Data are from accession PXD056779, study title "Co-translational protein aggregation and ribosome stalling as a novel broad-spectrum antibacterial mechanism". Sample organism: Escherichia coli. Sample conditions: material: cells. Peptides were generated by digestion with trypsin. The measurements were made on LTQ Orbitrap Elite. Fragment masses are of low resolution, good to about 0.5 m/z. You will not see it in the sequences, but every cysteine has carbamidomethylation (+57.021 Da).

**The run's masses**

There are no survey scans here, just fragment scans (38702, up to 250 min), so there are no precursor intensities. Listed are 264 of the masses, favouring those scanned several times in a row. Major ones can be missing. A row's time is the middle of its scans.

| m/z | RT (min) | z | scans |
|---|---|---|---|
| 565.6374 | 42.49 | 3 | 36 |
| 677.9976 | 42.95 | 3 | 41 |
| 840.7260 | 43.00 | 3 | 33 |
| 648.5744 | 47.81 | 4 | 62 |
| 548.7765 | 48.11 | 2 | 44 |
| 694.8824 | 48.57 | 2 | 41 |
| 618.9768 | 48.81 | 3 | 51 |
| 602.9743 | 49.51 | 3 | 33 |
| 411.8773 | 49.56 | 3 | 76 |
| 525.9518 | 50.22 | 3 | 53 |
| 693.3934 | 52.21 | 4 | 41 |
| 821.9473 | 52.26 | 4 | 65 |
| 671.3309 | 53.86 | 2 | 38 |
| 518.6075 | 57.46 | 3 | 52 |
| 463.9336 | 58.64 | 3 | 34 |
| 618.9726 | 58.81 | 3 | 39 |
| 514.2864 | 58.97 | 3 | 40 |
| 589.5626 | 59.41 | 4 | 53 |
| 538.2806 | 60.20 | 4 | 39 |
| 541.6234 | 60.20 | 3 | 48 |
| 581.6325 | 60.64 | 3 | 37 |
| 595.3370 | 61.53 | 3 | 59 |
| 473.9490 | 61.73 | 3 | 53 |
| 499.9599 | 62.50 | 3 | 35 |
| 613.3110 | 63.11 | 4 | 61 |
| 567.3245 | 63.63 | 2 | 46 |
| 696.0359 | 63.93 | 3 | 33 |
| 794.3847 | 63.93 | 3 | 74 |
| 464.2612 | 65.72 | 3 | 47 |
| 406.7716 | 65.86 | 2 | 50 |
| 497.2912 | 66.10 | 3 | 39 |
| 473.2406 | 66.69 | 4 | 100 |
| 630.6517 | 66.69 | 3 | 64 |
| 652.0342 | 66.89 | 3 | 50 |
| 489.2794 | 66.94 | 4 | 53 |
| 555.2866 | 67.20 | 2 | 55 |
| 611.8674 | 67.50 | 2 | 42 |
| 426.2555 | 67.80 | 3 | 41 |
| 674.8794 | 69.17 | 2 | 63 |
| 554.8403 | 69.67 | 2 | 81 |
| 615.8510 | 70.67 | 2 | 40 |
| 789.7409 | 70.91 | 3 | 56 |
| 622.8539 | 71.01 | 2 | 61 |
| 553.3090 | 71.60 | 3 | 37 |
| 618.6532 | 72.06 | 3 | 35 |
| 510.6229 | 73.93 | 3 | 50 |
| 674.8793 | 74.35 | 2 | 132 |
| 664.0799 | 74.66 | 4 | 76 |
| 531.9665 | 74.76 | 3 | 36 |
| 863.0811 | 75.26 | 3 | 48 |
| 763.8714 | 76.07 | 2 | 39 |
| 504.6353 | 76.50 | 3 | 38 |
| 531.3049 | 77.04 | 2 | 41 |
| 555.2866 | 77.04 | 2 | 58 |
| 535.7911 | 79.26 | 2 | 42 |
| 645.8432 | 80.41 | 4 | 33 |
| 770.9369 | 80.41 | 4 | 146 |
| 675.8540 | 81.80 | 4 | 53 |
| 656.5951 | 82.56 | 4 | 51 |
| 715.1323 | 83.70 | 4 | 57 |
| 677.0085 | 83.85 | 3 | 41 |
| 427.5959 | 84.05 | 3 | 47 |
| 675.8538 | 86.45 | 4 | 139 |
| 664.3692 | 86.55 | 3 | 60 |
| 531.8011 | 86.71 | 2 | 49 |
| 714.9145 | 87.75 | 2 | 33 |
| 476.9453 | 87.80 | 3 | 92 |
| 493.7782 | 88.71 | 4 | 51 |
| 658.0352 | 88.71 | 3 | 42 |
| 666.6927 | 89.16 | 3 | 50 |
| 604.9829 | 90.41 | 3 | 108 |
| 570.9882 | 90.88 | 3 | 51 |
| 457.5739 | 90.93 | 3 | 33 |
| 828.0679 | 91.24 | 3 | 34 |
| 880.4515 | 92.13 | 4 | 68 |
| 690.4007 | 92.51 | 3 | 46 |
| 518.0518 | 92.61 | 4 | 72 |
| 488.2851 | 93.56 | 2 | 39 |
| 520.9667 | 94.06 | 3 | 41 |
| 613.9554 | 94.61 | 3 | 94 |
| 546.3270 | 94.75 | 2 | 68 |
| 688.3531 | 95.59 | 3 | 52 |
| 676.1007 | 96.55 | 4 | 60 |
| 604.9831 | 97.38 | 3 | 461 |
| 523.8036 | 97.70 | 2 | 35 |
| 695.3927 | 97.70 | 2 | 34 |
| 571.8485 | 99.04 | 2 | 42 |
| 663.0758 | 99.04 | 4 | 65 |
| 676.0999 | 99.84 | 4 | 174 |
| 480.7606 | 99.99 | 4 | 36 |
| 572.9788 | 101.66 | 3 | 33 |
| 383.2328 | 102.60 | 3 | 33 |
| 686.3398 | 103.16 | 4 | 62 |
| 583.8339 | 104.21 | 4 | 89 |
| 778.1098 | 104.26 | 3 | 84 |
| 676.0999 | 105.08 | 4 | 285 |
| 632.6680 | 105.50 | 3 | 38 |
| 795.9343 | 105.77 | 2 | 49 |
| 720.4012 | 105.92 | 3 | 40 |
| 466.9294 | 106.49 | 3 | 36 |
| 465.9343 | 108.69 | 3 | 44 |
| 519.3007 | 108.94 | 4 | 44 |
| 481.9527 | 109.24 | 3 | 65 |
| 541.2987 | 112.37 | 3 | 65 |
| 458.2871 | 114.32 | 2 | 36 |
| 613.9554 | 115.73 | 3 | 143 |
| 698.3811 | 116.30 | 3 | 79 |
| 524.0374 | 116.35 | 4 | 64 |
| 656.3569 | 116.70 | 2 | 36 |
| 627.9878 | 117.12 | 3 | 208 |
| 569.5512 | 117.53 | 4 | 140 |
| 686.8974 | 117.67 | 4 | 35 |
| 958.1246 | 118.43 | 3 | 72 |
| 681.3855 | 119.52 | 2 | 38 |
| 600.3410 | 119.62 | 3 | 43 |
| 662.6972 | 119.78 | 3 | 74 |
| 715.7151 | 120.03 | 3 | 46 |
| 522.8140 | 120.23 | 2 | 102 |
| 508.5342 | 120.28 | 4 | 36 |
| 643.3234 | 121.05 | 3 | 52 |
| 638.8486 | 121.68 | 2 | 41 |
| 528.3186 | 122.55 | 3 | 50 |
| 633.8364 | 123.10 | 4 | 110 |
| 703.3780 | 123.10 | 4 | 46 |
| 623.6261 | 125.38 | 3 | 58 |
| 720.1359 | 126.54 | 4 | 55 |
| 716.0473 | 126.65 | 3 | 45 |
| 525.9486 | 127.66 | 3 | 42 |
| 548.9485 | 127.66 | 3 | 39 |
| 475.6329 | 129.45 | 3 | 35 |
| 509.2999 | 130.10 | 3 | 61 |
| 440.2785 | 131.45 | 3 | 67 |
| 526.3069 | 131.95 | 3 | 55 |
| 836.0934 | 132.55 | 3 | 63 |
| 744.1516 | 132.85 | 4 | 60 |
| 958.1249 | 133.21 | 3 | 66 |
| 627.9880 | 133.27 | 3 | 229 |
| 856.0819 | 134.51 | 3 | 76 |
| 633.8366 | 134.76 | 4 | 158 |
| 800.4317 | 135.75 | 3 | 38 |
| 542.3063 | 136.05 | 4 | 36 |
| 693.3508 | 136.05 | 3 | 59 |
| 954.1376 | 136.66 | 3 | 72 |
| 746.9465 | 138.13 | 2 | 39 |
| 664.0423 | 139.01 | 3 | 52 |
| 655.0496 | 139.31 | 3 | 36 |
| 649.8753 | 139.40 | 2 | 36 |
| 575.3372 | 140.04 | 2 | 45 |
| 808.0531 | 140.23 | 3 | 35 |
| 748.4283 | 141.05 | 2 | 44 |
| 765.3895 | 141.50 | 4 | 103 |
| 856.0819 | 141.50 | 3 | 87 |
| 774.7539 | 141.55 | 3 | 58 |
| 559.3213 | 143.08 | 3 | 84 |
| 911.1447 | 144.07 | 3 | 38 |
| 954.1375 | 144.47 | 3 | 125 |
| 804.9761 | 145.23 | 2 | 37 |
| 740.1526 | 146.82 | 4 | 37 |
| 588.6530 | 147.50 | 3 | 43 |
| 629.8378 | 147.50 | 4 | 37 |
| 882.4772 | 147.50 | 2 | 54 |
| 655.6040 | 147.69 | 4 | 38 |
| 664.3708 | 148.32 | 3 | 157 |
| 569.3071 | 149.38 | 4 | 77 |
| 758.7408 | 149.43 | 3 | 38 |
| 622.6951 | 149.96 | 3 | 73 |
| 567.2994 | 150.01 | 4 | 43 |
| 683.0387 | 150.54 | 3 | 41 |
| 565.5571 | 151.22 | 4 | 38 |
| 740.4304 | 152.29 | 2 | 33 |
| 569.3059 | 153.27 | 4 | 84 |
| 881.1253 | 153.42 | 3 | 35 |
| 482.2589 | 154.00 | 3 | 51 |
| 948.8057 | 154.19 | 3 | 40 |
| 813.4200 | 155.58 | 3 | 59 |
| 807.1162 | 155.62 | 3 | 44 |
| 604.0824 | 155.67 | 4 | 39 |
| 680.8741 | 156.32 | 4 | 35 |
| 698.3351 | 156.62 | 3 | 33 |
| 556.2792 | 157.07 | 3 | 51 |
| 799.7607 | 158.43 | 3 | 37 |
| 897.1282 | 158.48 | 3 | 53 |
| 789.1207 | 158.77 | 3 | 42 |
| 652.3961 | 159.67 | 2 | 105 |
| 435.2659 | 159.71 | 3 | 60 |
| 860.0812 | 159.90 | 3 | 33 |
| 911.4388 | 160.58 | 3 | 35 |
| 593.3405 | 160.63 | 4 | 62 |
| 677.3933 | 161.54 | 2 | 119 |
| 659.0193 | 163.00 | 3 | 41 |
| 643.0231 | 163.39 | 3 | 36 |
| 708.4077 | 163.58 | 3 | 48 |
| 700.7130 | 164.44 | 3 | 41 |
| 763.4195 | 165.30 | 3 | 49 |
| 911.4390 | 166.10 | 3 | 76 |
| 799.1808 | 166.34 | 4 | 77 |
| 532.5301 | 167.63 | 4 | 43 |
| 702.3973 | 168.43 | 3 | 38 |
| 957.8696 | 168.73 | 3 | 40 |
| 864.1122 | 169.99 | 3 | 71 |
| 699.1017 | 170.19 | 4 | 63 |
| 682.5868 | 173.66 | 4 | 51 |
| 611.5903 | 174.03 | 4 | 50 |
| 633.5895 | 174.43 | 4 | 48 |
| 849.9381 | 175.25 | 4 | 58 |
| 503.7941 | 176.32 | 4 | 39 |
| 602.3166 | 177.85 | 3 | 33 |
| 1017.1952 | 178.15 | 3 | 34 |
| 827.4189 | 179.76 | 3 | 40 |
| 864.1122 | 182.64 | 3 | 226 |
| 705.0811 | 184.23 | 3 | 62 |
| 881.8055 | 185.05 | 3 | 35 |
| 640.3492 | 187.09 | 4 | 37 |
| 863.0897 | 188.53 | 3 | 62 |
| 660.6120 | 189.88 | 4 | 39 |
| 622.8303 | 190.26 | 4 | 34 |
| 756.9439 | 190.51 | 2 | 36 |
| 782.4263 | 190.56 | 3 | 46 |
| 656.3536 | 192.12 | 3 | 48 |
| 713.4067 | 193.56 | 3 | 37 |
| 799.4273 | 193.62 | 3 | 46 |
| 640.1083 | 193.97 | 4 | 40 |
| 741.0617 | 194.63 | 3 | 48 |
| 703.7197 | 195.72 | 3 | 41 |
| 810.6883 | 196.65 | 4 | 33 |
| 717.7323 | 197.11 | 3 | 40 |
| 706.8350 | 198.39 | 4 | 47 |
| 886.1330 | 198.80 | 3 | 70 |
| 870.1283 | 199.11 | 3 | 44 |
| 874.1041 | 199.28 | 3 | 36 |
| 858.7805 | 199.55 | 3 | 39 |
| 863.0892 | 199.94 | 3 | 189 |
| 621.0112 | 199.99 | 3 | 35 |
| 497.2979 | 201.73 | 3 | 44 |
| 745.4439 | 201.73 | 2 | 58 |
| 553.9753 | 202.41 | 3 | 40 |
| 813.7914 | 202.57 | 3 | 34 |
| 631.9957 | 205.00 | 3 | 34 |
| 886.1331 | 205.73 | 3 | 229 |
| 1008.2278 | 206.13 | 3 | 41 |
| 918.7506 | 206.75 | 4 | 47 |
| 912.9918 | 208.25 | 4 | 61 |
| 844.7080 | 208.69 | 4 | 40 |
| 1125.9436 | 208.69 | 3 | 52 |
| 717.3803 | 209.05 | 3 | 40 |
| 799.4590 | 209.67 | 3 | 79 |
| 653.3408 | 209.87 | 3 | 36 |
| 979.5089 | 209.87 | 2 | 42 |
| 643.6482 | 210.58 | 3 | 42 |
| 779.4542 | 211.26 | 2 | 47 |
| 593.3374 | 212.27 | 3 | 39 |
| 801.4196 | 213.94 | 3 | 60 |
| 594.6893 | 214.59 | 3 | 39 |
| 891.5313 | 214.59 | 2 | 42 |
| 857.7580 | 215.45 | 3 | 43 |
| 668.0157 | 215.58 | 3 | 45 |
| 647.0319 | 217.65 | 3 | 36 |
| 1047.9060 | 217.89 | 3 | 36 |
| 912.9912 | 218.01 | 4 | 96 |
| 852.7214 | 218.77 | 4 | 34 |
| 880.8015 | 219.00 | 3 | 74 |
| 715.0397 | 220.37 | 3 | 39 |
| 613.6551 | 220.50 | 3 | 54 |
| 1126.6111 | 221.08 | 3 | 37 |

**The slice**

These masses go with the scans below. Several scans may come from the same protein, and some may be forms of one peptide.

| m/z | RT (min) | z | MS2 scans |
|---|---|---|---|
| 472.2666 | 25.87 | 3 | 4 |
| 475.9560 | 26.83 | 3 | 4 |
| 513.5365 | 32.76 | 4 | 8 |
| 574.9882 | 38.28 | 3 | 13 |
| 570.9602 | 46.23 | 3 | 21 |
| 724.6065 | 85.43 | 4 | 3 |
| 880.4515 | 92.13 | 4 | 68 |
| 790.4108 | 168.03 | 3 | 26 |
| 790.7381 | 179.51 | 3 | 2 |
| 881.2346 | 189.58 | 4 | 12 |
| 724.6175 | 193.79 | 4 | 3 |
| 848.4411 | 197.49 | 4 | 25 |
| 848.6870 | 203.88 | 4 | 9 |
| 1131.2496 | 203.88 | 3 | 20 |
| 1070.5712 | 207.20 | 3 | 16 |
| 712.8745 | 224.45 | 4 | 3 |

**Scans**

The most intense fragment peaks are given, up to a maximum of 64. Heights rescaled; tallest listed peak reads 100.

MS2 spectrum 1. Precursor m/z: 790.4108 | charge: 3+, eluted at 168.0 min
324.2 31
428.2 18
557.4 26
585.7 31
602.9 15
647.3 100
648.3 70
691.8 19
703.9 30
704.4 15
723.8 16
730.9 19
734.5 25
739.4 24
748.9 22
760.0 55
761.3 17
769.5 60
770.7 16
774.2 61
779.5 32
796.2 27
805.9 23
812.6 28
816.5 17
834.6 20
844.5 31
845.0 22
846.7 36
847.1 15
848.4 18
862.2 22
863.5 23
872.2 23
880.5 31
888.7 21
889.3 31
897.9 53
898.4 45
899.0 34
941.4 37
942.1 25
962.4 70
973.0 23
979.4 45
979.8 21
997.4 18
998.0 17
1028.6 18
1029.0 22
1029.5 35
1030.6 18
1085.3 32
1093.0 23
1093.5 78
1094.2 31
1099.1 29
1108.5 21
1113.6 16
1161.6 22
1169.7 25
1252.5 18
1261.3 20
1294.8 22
First choice: AIENFYISNNKISDIPEFVR
Conf.: fairly high, 90%
Source protein: Aspartate ammonia-lyase (aspA, Q8XDS0)
Fragment assignments: y5 2+ at 324.2 | b4 at 428.2 | y5 at 647.3 | b12 2+ at 704.4 | y13 2+ at 760.0 | b14 2+ at 805.9 | y14 2+ at 816.5 | b15 2+ at 862.2 | y15 2+ at 897.9 | y8 at 962.4 | y17 2+ at 1029.0 | y18 2+ at 1093.5

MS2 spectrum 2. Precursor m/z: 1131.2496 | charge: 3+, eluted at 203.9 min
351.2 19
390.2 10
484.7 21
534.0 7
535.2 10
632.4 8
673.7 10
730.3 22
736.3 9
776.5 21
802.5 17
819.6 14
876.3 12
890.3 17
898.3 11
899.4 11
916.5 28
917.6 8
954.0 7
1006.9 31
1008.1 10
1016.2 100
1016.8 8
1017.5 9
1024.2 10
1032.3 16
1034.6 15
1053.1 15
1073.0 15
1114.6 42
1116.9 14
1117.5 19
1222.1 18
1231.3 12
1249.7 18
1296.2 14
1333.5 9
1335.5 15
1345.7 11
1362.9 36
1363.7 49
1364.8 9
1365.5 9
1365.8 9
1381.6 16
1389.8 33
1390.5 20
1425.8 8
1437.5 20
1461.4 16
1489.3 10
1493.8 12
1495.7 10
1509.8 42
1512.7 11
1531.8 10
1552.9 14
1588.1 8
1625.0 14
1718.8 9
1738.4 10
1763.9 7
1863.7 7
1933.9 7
First choice: VFQVAKENNFALPAVNCVGTDSIN[Deamidated]AVLETAAK
Conf.: very low, 30%
Runners-up: VFQVAKEN[Deamidated]NFALPAVNCVGTDSINAVLETAAK [very low, 25%]; VFQVAKENN[Deamidated]FALPAVNCVGTDSINAVLETAAK [very low, 15%]; VFQVAKENNFALPAVN[Deamidated]CVGTDSINAVLETAAK [very low, 10%]
Same sequence; the site is what is uncertain.
Source protein: Fructose-bisphosphate aldolase class 2 (fbaA, P0AB72)
Fragment assignments for the first candidate: y4 at 390.2 | y6 at 632.4 | y8 or b7 at 802.5 | b8-NH3 or y9-H2O at 899.4 | b8 at 916.5 | y29 3+ at 1006.9 | y20 2+ at 1016.2 | y21 2+ at 1073.0 | y11 at 1117.5 | b27 2+ at 1437.5 | b30 2+ at 1588.1 | y17 at 1763.9 | y19 at 1933.9

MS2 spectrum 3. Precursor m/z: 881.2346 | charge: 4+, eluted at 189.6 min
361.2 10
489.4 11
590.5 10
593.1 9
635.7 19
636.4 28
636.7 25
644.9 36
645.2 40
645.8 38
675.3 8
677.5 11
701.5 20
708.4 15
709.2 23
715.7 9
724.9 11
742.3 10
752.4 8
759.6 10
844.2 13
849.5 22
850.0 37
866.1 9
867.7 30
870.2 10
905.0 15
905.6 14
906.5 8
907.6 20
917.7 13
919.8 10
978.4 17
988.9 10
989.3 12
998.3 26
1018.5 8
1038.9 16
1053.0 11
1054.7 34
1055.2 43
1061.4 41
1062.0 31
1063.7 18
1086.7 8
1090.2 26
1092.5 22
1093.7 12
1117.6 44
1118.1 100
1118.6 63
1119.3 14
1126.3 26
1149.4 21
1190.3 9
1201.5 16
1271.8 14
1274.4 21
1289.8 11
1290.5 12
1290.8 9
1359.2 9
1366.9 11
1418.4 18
First choice: IAKEALTFDDVLLVPAHSTVLPNTADLSTQLTK
Conf.: fairly high, 90%
Source protein: Inosine-5'-monophosphate dehydrogenase (guaB, P0ADG8)
Fragment assignments: y3 at 361.2 | y4 at 489.4 | y5 at 590.5 | y12 2+ at 645.2 | y6 at 677.5 | y13 2+ at 701.5 | b13 2+ at 715.7 | y8 at 905.6 | y8 iso1 at 906.5 | b17 2+ at 917.7 | b28 3+ at 978.4 | b30 3+ at 1054.7 | b20 2+ at 1061.4 | b31 3+ at 1092.5 | b21 2+ at 1118.1 | b26 2+ at 1366.9

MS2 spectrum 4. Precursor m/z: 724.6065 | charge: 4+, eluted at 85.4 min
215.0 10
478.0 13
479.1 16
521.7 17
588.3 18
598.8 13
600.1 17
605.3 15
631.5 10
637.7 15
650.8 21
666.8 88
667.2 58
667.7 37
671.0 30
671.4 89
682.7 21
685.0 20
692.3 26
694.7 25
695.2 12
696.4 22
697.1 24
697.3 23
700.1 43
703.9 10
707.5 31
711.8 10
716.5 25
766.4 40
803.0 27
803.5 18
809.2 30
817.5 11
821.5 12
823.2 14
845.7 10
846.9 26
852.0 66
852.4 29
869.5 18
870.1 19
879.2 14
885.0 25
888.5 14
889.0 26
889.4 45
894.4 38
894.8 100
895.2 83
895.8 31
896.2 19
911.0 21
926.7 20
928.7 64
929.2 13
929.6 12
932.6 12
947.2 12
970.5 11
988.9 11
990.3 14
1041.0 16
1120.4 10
First choice: LTQEQLDNFRQEVHGN[Deamidated]GLSSYPHPK
Conf.: low, 50%
Source protein: Pyruvate dehydrogenase E1 component (aceE, P0AFG9), if the peptide is right
Fragment assignments: b2 at 215.0 | b6-NH3 at 696.4 | y13 2+ at 697.3 | y20 3+ at 766.4 | y21 3+ at 809.2 | y22 3+ at 852.0 | b14 2+ at 870.1 | b23 3+ at 885.0 | b15-H2O 2+ at 889.4 | y23 3+ at 894.8 | y8 at 928.7 | b18 2+ at 1041.0

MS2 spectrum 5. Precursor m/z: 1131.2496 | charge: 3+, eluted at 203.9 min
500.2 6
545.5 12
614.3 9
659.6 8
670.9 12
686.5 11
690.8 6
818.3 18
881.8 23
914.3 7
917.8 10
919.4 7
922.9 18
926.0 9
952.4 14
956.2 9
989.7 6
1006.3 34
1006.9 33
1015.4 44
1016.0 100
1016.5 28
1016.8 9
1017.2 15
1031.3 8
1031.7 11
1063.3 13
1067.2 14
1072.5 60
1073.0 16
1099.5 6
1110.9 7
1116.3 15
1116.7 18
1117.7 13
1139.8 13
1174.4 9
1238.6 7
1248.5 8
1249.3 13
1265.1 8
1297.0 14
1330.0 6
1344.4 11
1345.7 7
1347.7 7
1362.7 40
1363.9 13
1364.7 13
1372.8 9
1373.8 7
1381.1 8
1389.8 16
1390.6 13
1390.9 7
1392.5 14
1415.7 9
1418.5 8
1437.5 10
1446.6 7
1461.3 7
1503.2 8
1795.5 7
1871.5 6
First choice: VFQVAKENN[Deamidated]FALPAVNCVGTDSINAVLETAAK
Conf.: low, 45%
Runners-up: VFQVAKEN[Deamidated]NFALPAVNCVGTDSINAVLETAAK [very low, 25%]; VFQ[Deamidated]VAKENNFALPAVNCVGTDSINAVLETAAK [very low, 10%]
Same sequence; the site is what is uncertain.
Source protein: Fructose-bisphosphate aldolase class 2 (fbaA, P0AB72), if the peptide is right
Fragment assignments for the first candidate: b5 at 545.5 | y6-H2O at 614.3 | y17 2+ at 881.8 | b17 2+ at 952.4 | y29 3+ at 1006.9 | y20 2+ at 1016.0 | b9 at 1031.7 | y21 2+ at 1072.5 | y11 at 1116.7 | y11 iso1 at 1117.7 | b12-NH3 at 1345.7 | b12 at 1362.7 | b12 iso1 at 1363.9 | b26 2+ at 1381.1 | y14 at 1389.8 | b27 2+ at 1437.5

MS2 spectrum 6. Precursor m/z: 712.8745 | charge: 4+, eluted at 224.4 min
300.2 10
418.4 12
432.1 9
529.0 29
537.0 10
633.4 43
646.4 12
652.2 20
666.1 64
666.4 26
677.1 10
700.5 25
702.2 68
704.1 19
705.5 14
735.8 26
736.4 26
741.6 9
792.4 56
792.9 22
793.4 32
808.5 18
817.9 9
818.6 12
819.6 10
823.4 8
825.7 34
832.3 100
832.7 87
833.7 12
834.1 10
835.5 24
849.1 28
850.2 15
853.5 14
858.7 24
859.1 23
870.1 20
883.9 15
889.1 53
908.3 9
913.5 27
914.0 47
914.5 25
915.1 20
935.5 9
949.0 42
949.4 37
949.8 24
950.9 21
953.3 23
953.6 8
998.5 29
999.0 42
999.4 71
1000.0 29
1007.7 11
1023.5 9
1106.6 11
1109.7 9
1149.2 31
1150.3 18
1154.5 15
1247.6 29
First choice: AIGNPVSTIVAELLDFFLEYHKDEK
Conf.: high, 99%
Source protein: Pyrimidine-specific ribonucleoside hydrolase RihA (rihA, Q8XBL8)
Fragment assignments: b13 2+ at 633.4 | y16 3+ at 666.1 | y11 2+ at 735.8 | y12 2+ at 792.4 | b9-H2O at 835.5 | y13 2+ at 849.1 | b9 at 853.5 | b23 3+ at 858.7 | y22 3+ at 870.1 | y23 3+ at 889.1 | y14 2+ at 913.5 | b10-NH3 at 935.5 | y15 2+ at 949.0 | y16 2+ at 998.5 | b11 at 1023.5 | y19 2+ at 1149.2 | y21 2+ or b13-H2O at 1247.6

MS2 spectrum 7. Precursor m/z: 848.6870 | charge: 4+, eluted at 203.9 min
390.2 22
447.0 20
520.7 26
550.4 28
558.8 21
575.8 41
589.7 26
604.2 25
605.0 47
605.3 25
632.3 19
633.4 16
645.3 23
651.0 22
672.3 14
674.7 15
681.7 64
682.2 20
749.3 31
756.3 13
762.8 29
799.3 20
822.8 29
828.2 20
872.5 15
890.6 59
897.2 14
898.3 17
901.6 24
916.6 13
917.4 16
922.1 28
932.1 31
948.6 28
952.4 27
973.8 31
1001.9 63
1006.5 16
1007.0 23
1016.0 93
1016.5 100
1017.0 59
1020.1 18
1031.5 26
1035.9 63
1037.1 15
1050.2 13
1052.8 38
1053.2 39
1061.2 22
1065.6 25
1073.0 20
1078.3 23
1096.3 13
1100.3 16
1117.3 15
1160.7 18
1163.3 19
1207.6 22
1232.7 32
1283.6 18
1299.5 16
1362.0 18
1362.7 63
First choice: VFQVAKEN[Deamidated]NFALPAVNCVGTDSINAVLETAAK
Conf.: low, 40%
Runners-up: VFQ[Deamidated]VAKENNFALPAVNCVGTDSINAVLETAAK [very low, 20%]; VFQVAKENN[Deamidated]FALPAVNCVGTDSINAVLETAAK [very low, 20%]
Same sequence; the site is what is uncertain.
Source protein: Fructose-bisphosphate aldolase class 2 (fbaA, P0AB72), if the peptide is right
Fragment assignments for the first candidate: y4 at 390.2 | y11 2+ at 558.8 | y6 at 632.3 | b12 2+ at 681.7 | b16 2+ at 872.5 | y9 at 916.6 | b8 at 917.4 | b17 2+ at 952.4 | y28 3+ at 973.8 | b18 2+ at 1001.9 | y20 2+ at 1016.0 | b9 at 1031.5 | b12 at 1362.7

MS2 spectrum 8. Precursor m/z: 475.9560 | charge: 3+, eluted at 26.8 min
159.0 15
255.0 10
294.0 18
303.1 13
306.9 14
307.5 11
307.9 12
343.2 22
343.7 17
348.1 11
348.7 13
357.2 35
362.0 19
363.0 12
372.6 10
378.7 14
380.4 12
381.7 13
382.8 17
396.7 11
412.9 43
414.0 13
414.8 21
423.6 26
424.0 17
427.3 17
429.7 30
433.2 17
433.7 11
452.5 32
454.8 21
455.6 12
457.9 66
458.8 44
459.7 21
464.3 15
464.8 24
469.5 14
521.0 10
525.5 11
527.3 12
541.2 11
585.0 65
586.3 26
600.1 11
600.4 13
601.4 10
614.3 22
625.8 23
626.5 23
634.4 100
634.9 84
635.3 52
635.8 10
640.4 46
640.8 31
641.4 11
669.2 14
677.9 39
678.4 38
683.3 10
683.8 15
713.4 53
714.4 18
First choice: ASVSRIVIERPAK
Conf.: high, 99%
Source protein: Small ribosomal subunit protein uS3 (rpsC, P0A7V5)
Fragment assignments: b2 at 159.0 | y6 2+ or b7 2+ at 357.2 | y12 3+ at 452.5 | y10 2+ at 585.0 | y5 at 600.4 | b6 at 614.3 | y11 2+ at 634.4 | b12 2+ at 640.4 | y12 2+ at 677.9 | y6 or b7 at 713.4

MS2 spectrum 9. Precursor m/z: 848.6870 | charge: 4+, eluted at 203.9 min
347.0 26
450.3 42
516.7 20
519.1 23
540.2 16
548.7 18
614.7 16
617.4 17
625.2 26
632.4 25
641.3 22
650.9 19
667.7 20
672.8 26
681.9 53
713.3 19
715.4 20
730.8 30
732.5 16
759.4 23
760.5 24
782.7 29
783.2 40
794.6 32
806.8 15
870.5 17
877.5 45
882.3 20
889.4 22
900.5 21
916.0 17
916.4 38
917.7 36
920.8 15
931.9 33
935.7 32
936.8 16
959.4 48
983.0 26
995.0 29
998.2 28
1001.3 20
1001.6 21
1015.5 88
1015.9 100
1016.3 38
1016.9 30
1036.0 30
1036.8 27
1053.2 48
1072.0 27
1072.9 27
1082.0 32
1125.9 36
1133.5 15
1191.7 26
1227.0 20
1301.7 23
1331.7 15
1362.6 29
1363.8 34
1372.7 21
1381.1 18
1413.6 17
First choice: VFQVAKEN[Deamidated]NFALPAVNCVGTDSINAVLETAAK
Conf.: very low, 35%
Runners-up: VFQVAKENN[Deamidated]FALPAVNCVGTDSINAVLETAAK [very low, 20%]; VFQ[Deamidated]VAKENNFALPAVNCVGTDSINAVLETAAK [very low, 20%]; VFQVAKENNFALPAVNCVGTDSIN[Deamidated]AVLETAAK [very low, 5%]
Same sequence; the site is what is uncertain.
Source protein: Fructose-bisphosphate aldolase class 2 (fbaA, P0AB72)
Fragment assignments for the first candidate: a3 at 347.0 | y5 at 519.1 | b11 2+ at 625.2 | y6 at 632.4 | b12 2+ at 681.9 | y7-H2O at 713.3 | b13 2+ at 730.8 | y17 2+ at 882.3 | a8 at 889.4 | y9 at 916.4 | y18 2+ at 931.9 | y20 2+ at 1015.9 | y21 2+ or b20-H2O 2+ at 1072.0 | b12 at 1362.6 | b26 2+ at 1381.1

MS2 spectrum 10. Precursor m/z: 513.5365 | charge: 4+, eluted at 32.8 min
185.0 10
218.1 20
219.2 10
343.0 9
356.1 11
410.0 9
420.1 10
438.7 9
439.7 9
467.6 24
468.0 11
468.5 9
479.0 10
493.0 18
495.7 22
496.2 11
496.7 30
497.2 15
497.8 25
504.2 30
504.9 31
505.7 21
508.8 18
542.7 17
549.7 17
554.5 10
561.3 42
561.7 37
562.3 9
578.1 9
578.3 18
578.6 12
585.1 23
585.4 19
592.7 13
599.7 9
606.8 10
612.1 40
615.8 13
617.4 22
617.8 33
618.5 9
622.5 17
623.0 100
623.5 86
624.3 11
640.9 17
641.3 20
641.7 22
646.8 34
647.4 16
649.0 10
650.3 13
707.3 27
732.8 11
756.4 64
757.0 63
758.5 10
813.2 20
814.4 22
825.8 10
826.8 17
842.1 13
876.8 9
First choice: LANAGIVVSAGHSNATLKEAK
Conf.: high, 99%
Source protein: N-acetylglucosamine-6-phosphate deacetylase (nagA, P0AF19)
Fragment assignments: b2 at 185.0 | y2 at 218.1 | y15 3+ at 504.9 | y17 3+ at 561.3 | y11 2+ at 578.3 | b19 3+ at 612.1 | y19 3+ at 623.0 | b14 2+ or y20 3+ at 646.8 | y15 2+ at 756.4 | y16 2+ at 813.2

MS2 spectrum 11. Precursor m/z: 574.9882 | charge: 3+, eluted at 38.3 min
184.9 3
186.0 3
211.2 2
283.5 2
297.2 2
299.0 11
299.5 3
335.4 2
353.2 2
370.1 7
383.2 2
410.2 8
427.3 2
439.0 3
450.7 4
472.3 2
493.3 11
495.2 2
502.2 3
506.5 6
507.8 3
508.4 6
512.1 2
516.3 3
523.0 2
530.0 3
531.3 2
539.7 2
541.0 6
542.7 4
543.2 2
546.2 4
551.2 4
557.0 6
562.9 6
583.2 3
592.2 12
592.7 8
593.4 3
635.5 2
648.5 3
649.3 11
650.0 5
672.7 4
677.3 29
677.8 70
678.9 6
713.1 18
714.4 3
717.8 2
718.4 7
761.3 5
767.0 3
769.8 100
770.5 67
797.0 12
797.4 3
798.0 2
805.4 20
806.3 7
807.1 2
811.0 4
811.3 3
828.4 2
Compared with scan 10, the neutral mass is about 328.17 Da lighter. Shared peaks include scan 10's b2. Shifted by that mass, divided by the ion's charge: scan 10's y15 2+ to 592.2 (y12 2+ here), y16 2+ to 649.3 (y13 2+ here).
First choice: LANAGIVVSAGHSNATLK
Conf.: high, 99%
Source protein: N-acetylglucosamine-6-phosphate deacetylase (nagA, P0AF19)
Fragment assignments: b2 at 184.9 | b3 at 299.0 | b4 at 370.1 | b5-NH3 at 410.2 | y10 2+ at 493.3 | y11 2+ at 542.7 | y12 2+ at 592.2 | y13 2+ at 649.3 | y14 2+ at 677.8 | y15 2+ at 713.1 | y16 2+ at 769.8 | y17 2+ at 805.4

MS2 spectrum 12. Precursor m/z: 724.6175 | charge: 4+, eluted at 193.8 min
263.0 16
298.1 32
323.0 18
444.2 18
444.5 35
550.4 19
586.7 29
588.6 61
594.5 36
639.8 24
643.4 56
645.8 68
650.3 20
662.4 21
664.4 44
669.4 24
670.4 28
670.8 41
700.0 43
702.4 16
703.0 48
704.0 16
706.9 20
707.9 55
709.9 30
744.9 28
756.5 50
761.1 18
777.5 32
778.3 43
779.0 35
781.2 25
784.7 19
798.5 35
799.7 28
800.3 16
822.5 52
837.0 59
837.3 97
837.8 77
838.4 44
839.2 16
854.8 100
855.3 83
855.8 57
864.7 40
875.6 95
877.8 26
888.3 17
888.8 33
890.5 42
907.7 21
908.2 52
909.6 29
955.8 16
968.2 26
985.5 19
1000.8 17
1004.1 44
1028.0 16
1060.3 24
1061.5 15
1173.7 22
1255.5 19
First choice: HGAVSVM[Oxidation]QYRDDGYLPEALLNYLVR
Conf.: high, 99%
Source protein: Glutamate--tRNA ligase (gltX, Q8XBN2)
Fragment assignments: y4 at 550.4 | y10 2+ at 594.5 | b17 3+ at 645.8 | y5 at 664.4 | b18 3+ at 669.4 | a7 at 670.4 | b20 3+ at 744.9 | y13 2+ at 761.1 | y6 at 777.5 | b14 2+ at 798.5 | b22 3+ at 837.3 | b15 2+ at 854.8 | y22 3+ at 877.8 | y7 at 890.5 | b17 2+ at 968.2 | b19 2+ at 1060.3 | b22 2+ at 1255.5

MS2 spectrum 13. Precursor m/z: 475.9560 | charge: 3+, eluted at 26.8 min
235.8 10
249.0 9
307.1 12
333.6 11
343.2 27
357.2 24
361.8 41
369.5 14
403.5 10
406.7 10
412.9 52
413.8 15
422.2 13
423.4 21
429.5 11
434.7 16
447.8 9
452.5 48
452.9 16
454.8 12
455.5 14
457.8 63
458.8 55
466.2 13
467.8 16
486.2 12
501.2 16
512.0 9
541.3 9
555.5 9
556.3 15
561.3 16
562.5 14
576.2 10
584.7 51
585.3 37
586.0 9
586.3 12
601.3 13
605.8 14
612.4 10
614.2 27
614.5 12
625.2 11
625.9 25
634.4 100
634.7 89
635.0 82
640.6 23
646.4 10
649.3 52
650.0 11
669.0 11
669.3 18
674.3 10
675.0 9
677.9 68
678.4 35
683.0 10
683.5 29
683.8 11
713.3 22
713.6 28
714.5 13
Same precursor as scan 8 and at about the same time. The peaks in common include scan 8's b6, y10 2+, y11 2+, y12 2+ and y12 3+.
First choice: ASVSRIVIERPAK
Conf.: high, 99%
Source protein: Small ribosomal subunit protein uS3 (rpsC, P0A7V5)
Fragment assignments: y6 2+ or b7 2+ at 357.2 | y7 2+ at 406.7 | y12 3+ at 452.5 | b5 at 501.2 | y9 2+ at 541.3 | b10 2+ at 556.3 | y10 2+ at 584.7 | b6 at 614.2 | y11 2+ at 634.4 | y12 2+ at 677.9 | y6 or b7 at 713.3

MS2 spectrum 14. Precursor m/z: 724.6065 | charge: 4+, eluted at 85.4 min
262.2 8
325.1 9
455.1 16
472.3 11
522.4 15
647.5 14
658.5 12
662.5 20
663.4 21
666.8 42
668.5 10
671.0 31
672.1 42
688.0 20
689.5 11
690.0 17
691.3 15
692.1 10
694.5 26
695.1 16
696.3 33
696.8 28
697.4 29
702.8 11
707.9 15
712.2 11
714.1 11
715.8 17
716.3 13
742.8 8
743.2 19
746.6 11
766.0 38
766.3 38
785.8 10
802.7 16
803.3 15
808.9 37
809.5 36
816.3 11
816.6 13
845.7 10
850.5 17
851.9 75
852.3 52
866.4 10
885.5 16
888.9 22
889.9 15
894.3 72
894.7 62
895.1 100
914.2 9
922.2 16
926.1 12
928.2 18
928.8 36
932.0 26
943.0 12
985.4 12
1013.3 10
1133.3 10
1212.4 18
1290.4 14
First choice: LTQEQLDNFRQEVHGN[Deamidated]GLSSYPHPK
Conf.: very low, 30%
Runners-up: LTQEQ[Deamidated]LDNFRQEVHGNGLSSYPHPK [very low, 25%]; LTQEQLDN[Deamidated]FRQEVHGNGLSSYPHPK [very low, 10%]; LTQEQLDNFRQ[Deamidated]EVHGNGLSSYPHPK [very low, 5%]
Same sequence; the site is what is uncertain.
Source protein: Pyruvate dehydrogenase E1 component (aceE, P0AFG9), if the peptide is right
Fragment assignments for the first candidate: b3-H2O at 325.1 | b4 at 472.3 | b18 3+ at 694.5 | b6-NH3 at 696.3 | y20 3+ at 766.0 | y21 3+ at 808.9 | y22 3+ at 851.9 | y23 3+ at 894.7 | y9 at 985.4

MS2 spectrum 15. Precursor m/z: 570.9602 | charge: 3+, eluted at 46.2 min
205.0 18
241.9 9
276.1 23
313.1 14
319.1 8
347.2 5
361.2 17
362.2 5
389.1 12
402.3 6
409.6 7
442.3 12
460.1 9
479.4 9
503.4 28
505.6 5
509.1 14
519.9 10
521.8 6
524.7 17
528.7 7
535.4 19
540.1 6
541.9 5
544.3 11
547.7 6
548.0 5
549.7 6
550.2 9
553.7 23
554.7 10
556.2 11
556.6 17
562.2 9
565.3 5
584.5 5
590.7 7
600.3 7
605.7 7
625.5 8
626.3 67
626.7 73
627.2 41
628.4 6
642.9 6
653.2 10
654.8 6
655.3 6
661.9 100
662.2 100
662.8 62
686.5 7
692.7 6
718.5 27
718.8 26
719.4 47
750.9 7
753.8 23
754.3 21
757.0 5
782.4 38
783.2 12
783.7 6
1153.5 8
First choice: FGAIAGCM[Oxidation]VTEGVVKR
Conf.: fairly high, 90%
Source protein: Translation initiation factor IF-2 (infB, P0A706)
Fragment assignments: b2 at 205.0 | b3 at 276.1 | a4 at 361.2 | b4 at 389.1 | y3 at 402.3 | b5-H2O at 442.3 | b5 at 460.1 | y13 3+ at 479.4 | b12 2+ at 605.7 | y11 2+ at 626.7 | b13 2+ at 655.3 | y12 2+ at 661.9 | y13 2+ at 718.5 | y14 2+ at 753.8 | y15 2+ at 782.4 | b11 at 1153.5

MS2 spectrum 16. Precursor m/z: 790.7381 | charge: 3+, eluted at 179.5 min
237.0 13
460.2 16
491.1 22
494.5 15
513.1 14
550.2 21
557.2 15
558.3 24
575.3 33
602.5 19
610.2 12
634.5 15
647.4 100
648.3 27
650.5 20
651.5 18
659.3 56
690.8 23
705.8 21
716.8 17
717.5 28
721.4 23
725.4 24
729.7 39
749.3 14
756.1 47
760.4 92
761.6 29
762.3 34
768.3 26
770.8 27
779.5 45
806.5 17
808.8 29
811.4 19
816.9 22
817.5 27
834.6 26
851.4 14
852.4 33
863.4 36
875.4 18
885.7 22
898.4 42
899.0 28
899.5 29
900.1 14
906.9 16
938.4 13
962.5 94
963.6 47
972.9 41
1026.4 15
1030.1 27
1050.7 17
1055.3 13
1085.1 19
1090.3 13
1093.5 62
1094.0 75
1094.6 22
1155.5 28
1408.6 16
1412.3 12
Compared with scan 1, the neutral mass is about 0.98 Da heavier. Recurring here: scan 1's y5, y8, y14 2+ and y15 2+.
First choice: AIENFYISN[Deamidated]NKISDIPEFVR
Conf.: medium, 80%
Runners-up: AIENFYISNN[Deamidated]KISDIPEFVR [very low, 15%]
Same sequence; the site is what is uncertain.
Source protein: Aspartate ammonia-lyase (aspA, Q8XDS0)
Fragment assignments for the first candidate: y4 at 550.2 | b5-H2O at 557.2 | b5-NH3 at 558.3 | b5 at 575.3 | y10 2+ at 602.5 | y5 at 647.4 | y11-H2O 2+ at 650.5 | y11 2+ at 659.3 | y12 2+ at 716.8 | b6-NH3 at 721.4 | y18 3+ at 729.7 | y6 or y13 2+ at 760.4 | y14 2+ at 816.9 | b7 at 851.4 | y7 at 875.4 | y15 2+ at 898.4 | b8 at 938.4 | y8 at 962.5 | y8 iso1 at 963.6 | y18 2+ at 1094.0 | b12 at 1408.6

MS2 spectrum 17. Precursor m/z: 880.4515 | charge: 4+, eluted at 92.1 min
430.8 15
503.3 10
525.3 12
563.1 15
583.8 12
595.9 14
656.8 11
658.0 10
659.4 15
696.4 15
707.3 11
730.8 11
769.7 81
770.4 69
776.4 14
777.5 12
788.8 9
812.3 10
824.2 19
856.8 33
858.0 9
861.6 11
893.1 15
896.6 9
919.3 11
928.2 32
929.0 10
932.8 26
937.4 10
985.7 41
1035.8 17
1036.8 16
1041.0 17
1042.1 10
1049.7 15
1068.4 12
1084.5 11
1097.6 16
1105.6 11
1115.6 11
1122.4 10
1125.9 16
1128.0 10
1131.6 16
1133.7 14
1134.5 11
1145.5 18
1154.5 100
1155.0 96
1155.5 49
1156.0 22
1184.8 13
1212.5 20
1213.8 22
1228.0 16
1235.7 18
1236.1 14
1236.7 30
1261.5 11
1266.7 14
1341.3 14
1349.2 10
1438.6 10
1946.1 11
First choice: DNHFKLTGRPICVTAAADILRSLYVDTAPM[Oxidation]R[Deamidated]
Conf.: very low, 15%
Runners-up: DNHFKLTGRPICVTAAADILR[Deamidated]SLYVDTAPM[Oxidation]R [very low, 10%]
Same sequence; the site is what is uncertain.
Source protein: PhoH-like protein (ybeZ, P0A9K5), if the peptide is right
Fragment assignments for the first candidate: b10 2+ at 583.8 | b18 3+ at 656.8 | y6 at 707.3 | b13 2+ at 769.7 | y13 2+ at 776.4 | b19 2+ or y19 2+ at 1041.0 | b20 2+ at 1097.6 | b30 3+ at 1115.6 | b23-H2O 2+ at 1266.7 | y12 at 1438.6

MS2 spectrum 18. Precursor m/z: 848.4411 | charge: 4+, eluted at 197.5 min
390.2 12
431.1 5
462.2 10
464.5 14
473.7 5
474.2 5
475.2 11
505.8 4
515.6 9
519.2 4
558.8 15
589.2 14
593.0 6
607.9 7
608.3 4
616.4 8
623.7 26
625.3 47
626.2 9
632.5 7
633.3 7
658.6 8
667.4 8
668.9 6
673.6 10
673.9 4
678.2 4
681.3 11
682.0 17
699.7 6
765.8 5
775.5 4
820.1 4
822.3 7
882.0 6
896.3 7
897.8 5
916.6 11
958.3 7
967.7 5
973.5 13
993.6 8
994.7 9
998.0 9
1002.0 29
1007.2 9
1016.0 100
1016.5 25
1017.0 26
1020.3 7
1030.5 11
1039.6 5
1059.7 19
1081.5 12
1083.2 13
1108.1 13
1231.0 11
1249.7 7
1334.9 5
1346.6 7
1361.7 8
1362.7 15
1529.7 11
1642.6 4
First choice: VFQVAKENNFALPAVNCVGTDSINAVLETAAK
Conf.: fairly high, 90%
Source protein: Fructose-bisphosphate aldolase class 2 (fbaA, P0AB72)
Fragment assignments: y4 at 390.2 | b4 at 474.2 | y10 2+ or b9 2+ at 515.6 | y5 at 519.2 | y11 2+ at 558.8 | b10 2+ at 589.2 | y12 2+ at 616.4 | b11 2+ at 625.3 | y6 at 632.5 | b6 at 673.6 | b12 2+ at 681.3 | y17 2+ at 882.0 | y9 or b8 at 916.6 | y28 3+ at 973.5 | y20 2+ at 1016.0 | b9 at 1030.5 | y22 2+ at 1108.1 | b12 at 1361.7 | b14 at 1529.7

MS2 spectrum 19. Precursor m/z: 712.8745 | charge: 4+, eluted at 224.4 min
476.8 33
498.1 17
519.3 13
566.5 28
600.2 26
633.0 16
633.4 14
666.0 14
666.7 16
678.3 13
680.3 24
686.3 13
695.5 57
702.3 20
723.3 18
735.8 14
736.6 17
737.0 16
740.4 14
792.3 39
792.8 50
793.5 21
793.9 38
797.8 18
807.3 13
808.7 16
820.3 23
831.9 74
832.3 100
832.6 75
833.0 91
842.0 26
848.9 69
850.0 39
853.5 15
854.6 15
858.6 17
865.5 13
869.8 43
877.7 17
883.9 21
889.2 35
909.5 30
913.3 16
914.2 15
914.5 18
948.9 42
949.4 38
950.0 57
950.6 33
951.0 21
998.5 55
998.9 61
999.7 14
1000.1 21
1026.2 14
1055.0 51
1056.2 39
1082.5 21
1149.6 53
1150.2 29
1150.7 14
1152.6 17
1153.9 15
Same precursor as scan 6 and at about the same time. Shared peaks include scan 6's b9, y12 2+, y13 2+, y15 2+, y16 2+ and y22 3+.
First choice: AIGNPVSTIVAELLDFFLEYHKDEK
Conf.: high, 99%
Source protein: Pyrimidine-specific ribonucleoside hydrolase RihA (rihA, Q8XBL8)
Fragment assignments: y4 at 519.3 | b8-NH3 at 723.3 | b8 at 740.4 | y12 2+ at 792.8 | y21 3+ at 831.9 | y13 2+ at 848.9 | b9 at 853.5 | y22 3+ at 869.8 | y15 2+ at 948.9 | y16 2+ at 998.9 | y17 2+ at 1055.0 | b12 at 1152.6

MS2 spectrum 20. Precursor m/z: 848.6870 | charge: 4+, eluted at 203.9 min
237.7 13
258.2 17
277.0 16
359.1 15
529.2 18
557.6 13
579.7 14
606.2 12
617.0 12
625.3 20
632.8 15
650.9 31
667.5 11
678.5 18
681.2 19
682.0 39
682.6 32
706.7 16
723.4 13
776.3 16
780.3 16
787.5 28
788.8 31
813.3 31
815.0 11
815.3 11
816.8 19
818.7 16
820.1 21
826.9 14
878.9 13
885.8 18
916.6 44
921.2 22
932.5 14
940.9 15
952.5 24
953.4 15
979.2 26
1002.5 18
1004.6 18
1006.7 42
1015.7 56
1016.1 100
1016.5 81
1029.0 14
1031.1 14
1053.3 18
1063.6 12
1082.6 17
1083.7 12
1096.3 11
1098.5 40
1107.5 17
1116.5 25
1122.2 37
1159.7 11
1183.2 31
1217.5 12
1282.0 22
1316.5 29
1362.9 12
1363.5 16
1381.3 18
First choice: VFQVAKENN[Deamidated]FALPAVNCVGTDSINAVLETAAK
Conf.: very low, 30%
Runners-up: VFQVAKEN[Deamidated]NFALPAVNCVGTDSINAVLETAAK [very low, 30%]; VFQ[Deamidated]VAKENNFALPAVNCVGTDSINAVLETAAK [very low, 20%]
Same sequence; the site is what is uncertain.
Source protein: Fructose-bisphosphate aldolase class 2 (fbaA, P0AB72)
Fragment assignments for the first candidate: b11 2+ at 625.3 | b12 2+ at 682.0 | y9 or b8 at 916.6 | b17 2+ at 952.5 | b18 2+ at 1002.5 | y29 3+ or y20-H2O 2+ at 1006.7 | y20 2+ at 1015.7 | y31 3+ at 1098.5 | y22 2+ at 1107.5 | y11 at 1116.5 | b12 at 1362.9

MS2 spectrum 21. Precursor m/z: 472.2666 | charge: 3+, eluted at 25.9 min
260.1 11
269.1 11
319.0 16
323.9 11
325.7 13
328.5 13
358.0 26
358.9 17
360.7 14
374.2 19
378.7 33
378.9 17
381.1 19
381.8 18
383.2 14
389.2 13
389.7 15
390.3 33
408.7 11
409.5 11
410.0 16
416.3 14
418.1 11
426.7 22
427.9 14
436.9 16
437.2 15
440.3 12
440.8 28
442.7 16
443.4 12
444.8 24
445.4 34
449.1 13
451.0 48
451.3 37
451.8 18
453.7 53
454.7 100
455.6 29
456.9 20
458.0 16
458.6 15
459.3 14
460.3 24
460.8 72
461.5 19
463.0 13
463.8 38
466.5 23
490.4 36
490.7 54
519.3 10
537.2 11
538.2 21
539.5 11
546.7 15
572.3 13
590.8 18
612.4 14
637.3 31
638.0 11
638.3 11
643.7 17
First choice: KGHLTLQM[Oxidation]TTLR
Conf.: high, 99%
Source protein: Phenylalanine--tRNA ligase alpha subunit (pheS, P67037)
Fragment assignments: y3 at 389.2 | y4 at 490.4 | y8 2+ at 490.7 | y5 at 637.3

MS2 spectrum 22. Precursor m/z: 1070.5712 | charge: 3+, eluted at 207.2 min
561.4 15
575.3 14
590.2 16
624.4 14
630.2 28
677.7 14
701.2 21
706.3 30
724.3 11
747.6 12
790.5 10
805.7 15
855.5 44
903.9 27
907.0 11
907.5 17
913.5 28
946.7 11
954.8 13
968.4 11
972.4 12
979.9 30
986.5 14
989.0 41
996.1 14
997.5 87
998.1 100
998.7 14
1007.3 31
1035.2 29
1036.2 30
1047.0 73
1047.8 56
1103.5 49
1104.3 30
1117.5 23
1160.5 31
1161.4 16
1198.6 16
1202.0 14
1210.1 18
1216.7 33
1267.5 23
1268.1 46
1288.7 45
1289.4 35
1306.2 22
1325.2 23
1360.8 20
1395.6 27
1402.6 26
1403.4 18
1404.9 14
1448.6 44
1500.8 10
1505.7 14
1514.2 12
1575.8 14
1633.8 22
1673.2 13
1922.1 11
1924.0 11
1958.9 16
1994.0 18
First choice: EALTFDDVLLVPAHSTVLPNTADLSTQLTK
Conf.: high, 99%
Source protein: Inosine-5'-monophosphate dehydrogenase (guaB, P0ADG8)
Fragment assignments: y5 at 590.2 | y7 at 790.5 | b16 2+ at 855.5 | y17 2+ at 913.5 | b9-H2O at 986.5 | y19 2+ at 997.5 | y20 2+ at 1047.0 | y21 2+ at 1103.5 | b10 or b21 2+ at 1117.5 | y22 2+ at 1160.5 | b11-H2O at 1198.6 | y23 2+ at 1210.1 | b11 at 1216.7 | y24 2+ or b24 2+ at 1267.5 | y12 at 1288.7 | y25 2+ at 1325.2 | y27 2+ at 1448.6 | y14 at 1500.8 | y28 2+ at 1505.7 | b18 at 1922.1 | y19 at 1994.0

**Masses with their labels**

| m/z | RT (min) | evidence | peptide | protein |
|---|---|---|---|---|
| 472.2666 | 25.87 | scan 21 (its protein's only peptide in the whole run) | KGHLTLQM[Oxidation]TTLR | pheS (rests on one peptide) |
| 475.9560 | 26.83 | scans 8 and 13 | ASVSRIVIERPAK | rpsC |
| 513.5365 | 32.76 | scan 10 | LANAGIVVSAGHSNATLKEAK | nagA |
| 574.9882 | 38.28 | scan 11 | LANAGIVVSAGHSNATLK | nagA |
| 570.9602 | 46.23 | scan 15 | FGAIAGCM[Oxidation]VTEGVVKR | infB |
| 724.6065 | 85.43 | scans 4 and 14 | LTQEQLDNFRQEVHGN[Deamidated]GLSSYPHPK (only a guess) | aceE, if the peptide is right |
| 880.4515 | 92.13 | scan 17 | DNHFKLTGRPICVTAAADILRSLYVDTAPM[Oxidation]R[Deamidated] (only a guess) | ybeZ, if the peptide is right |
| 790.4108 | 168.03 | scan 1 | AIENFYISNNKISDIPEFVR | aspA |
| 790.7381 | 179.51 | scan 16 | AIENFYISN[Deamidated]NKISDIPEFVR (site uncertain) | aspA |
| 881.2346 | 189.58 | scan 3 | IAKEALTFDDVLLVPAHSTVLPNTADLSTQLTK | guaB |
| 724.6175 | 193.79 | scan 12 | HGAVSVM[Oxidation]QYRDDGYLPEALLNYLVR | gltX |
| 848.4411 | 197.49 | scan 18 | VFQVAKENNFALPAVNCVGTDSINAVLETAAK | fbaA |
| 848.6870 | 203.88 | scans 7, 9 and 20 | VFQVAKEN[Deamidated]NFALPAVNCVGTDSINAVLETAAK (only a guess) | fbaA, if the peptide is right |
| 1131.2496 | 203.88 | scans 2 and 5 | VFQVAKENN[Deamidated]FALPAVNCVGTDSINAVLETAAK (only a guess) | fbaA, if the peptide is right |
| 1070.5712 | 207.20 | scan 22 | EALTFDDVLLVPAHSTVLPNTADLSTQLTK | guaB |
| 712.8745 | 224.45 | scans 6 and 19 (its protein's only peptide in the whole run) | AIGNPVSTIVAELLDFFLEYHKDEK | rihA (rests on one peptide) |

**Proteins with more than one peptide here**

- Scans 3 and 22: 2 peptides of Inosine-5'-monophosphate dehydrogenase (guaB, P0ADG8). These scans cover residues 4-36 of its 488 residues.
- Scans 10 and 11: 2 peptides of N-acetylglucosamine-6-phosphate deacetylase (nagA, P0AF19). These scans cover residues 184-204 of its 382 residues.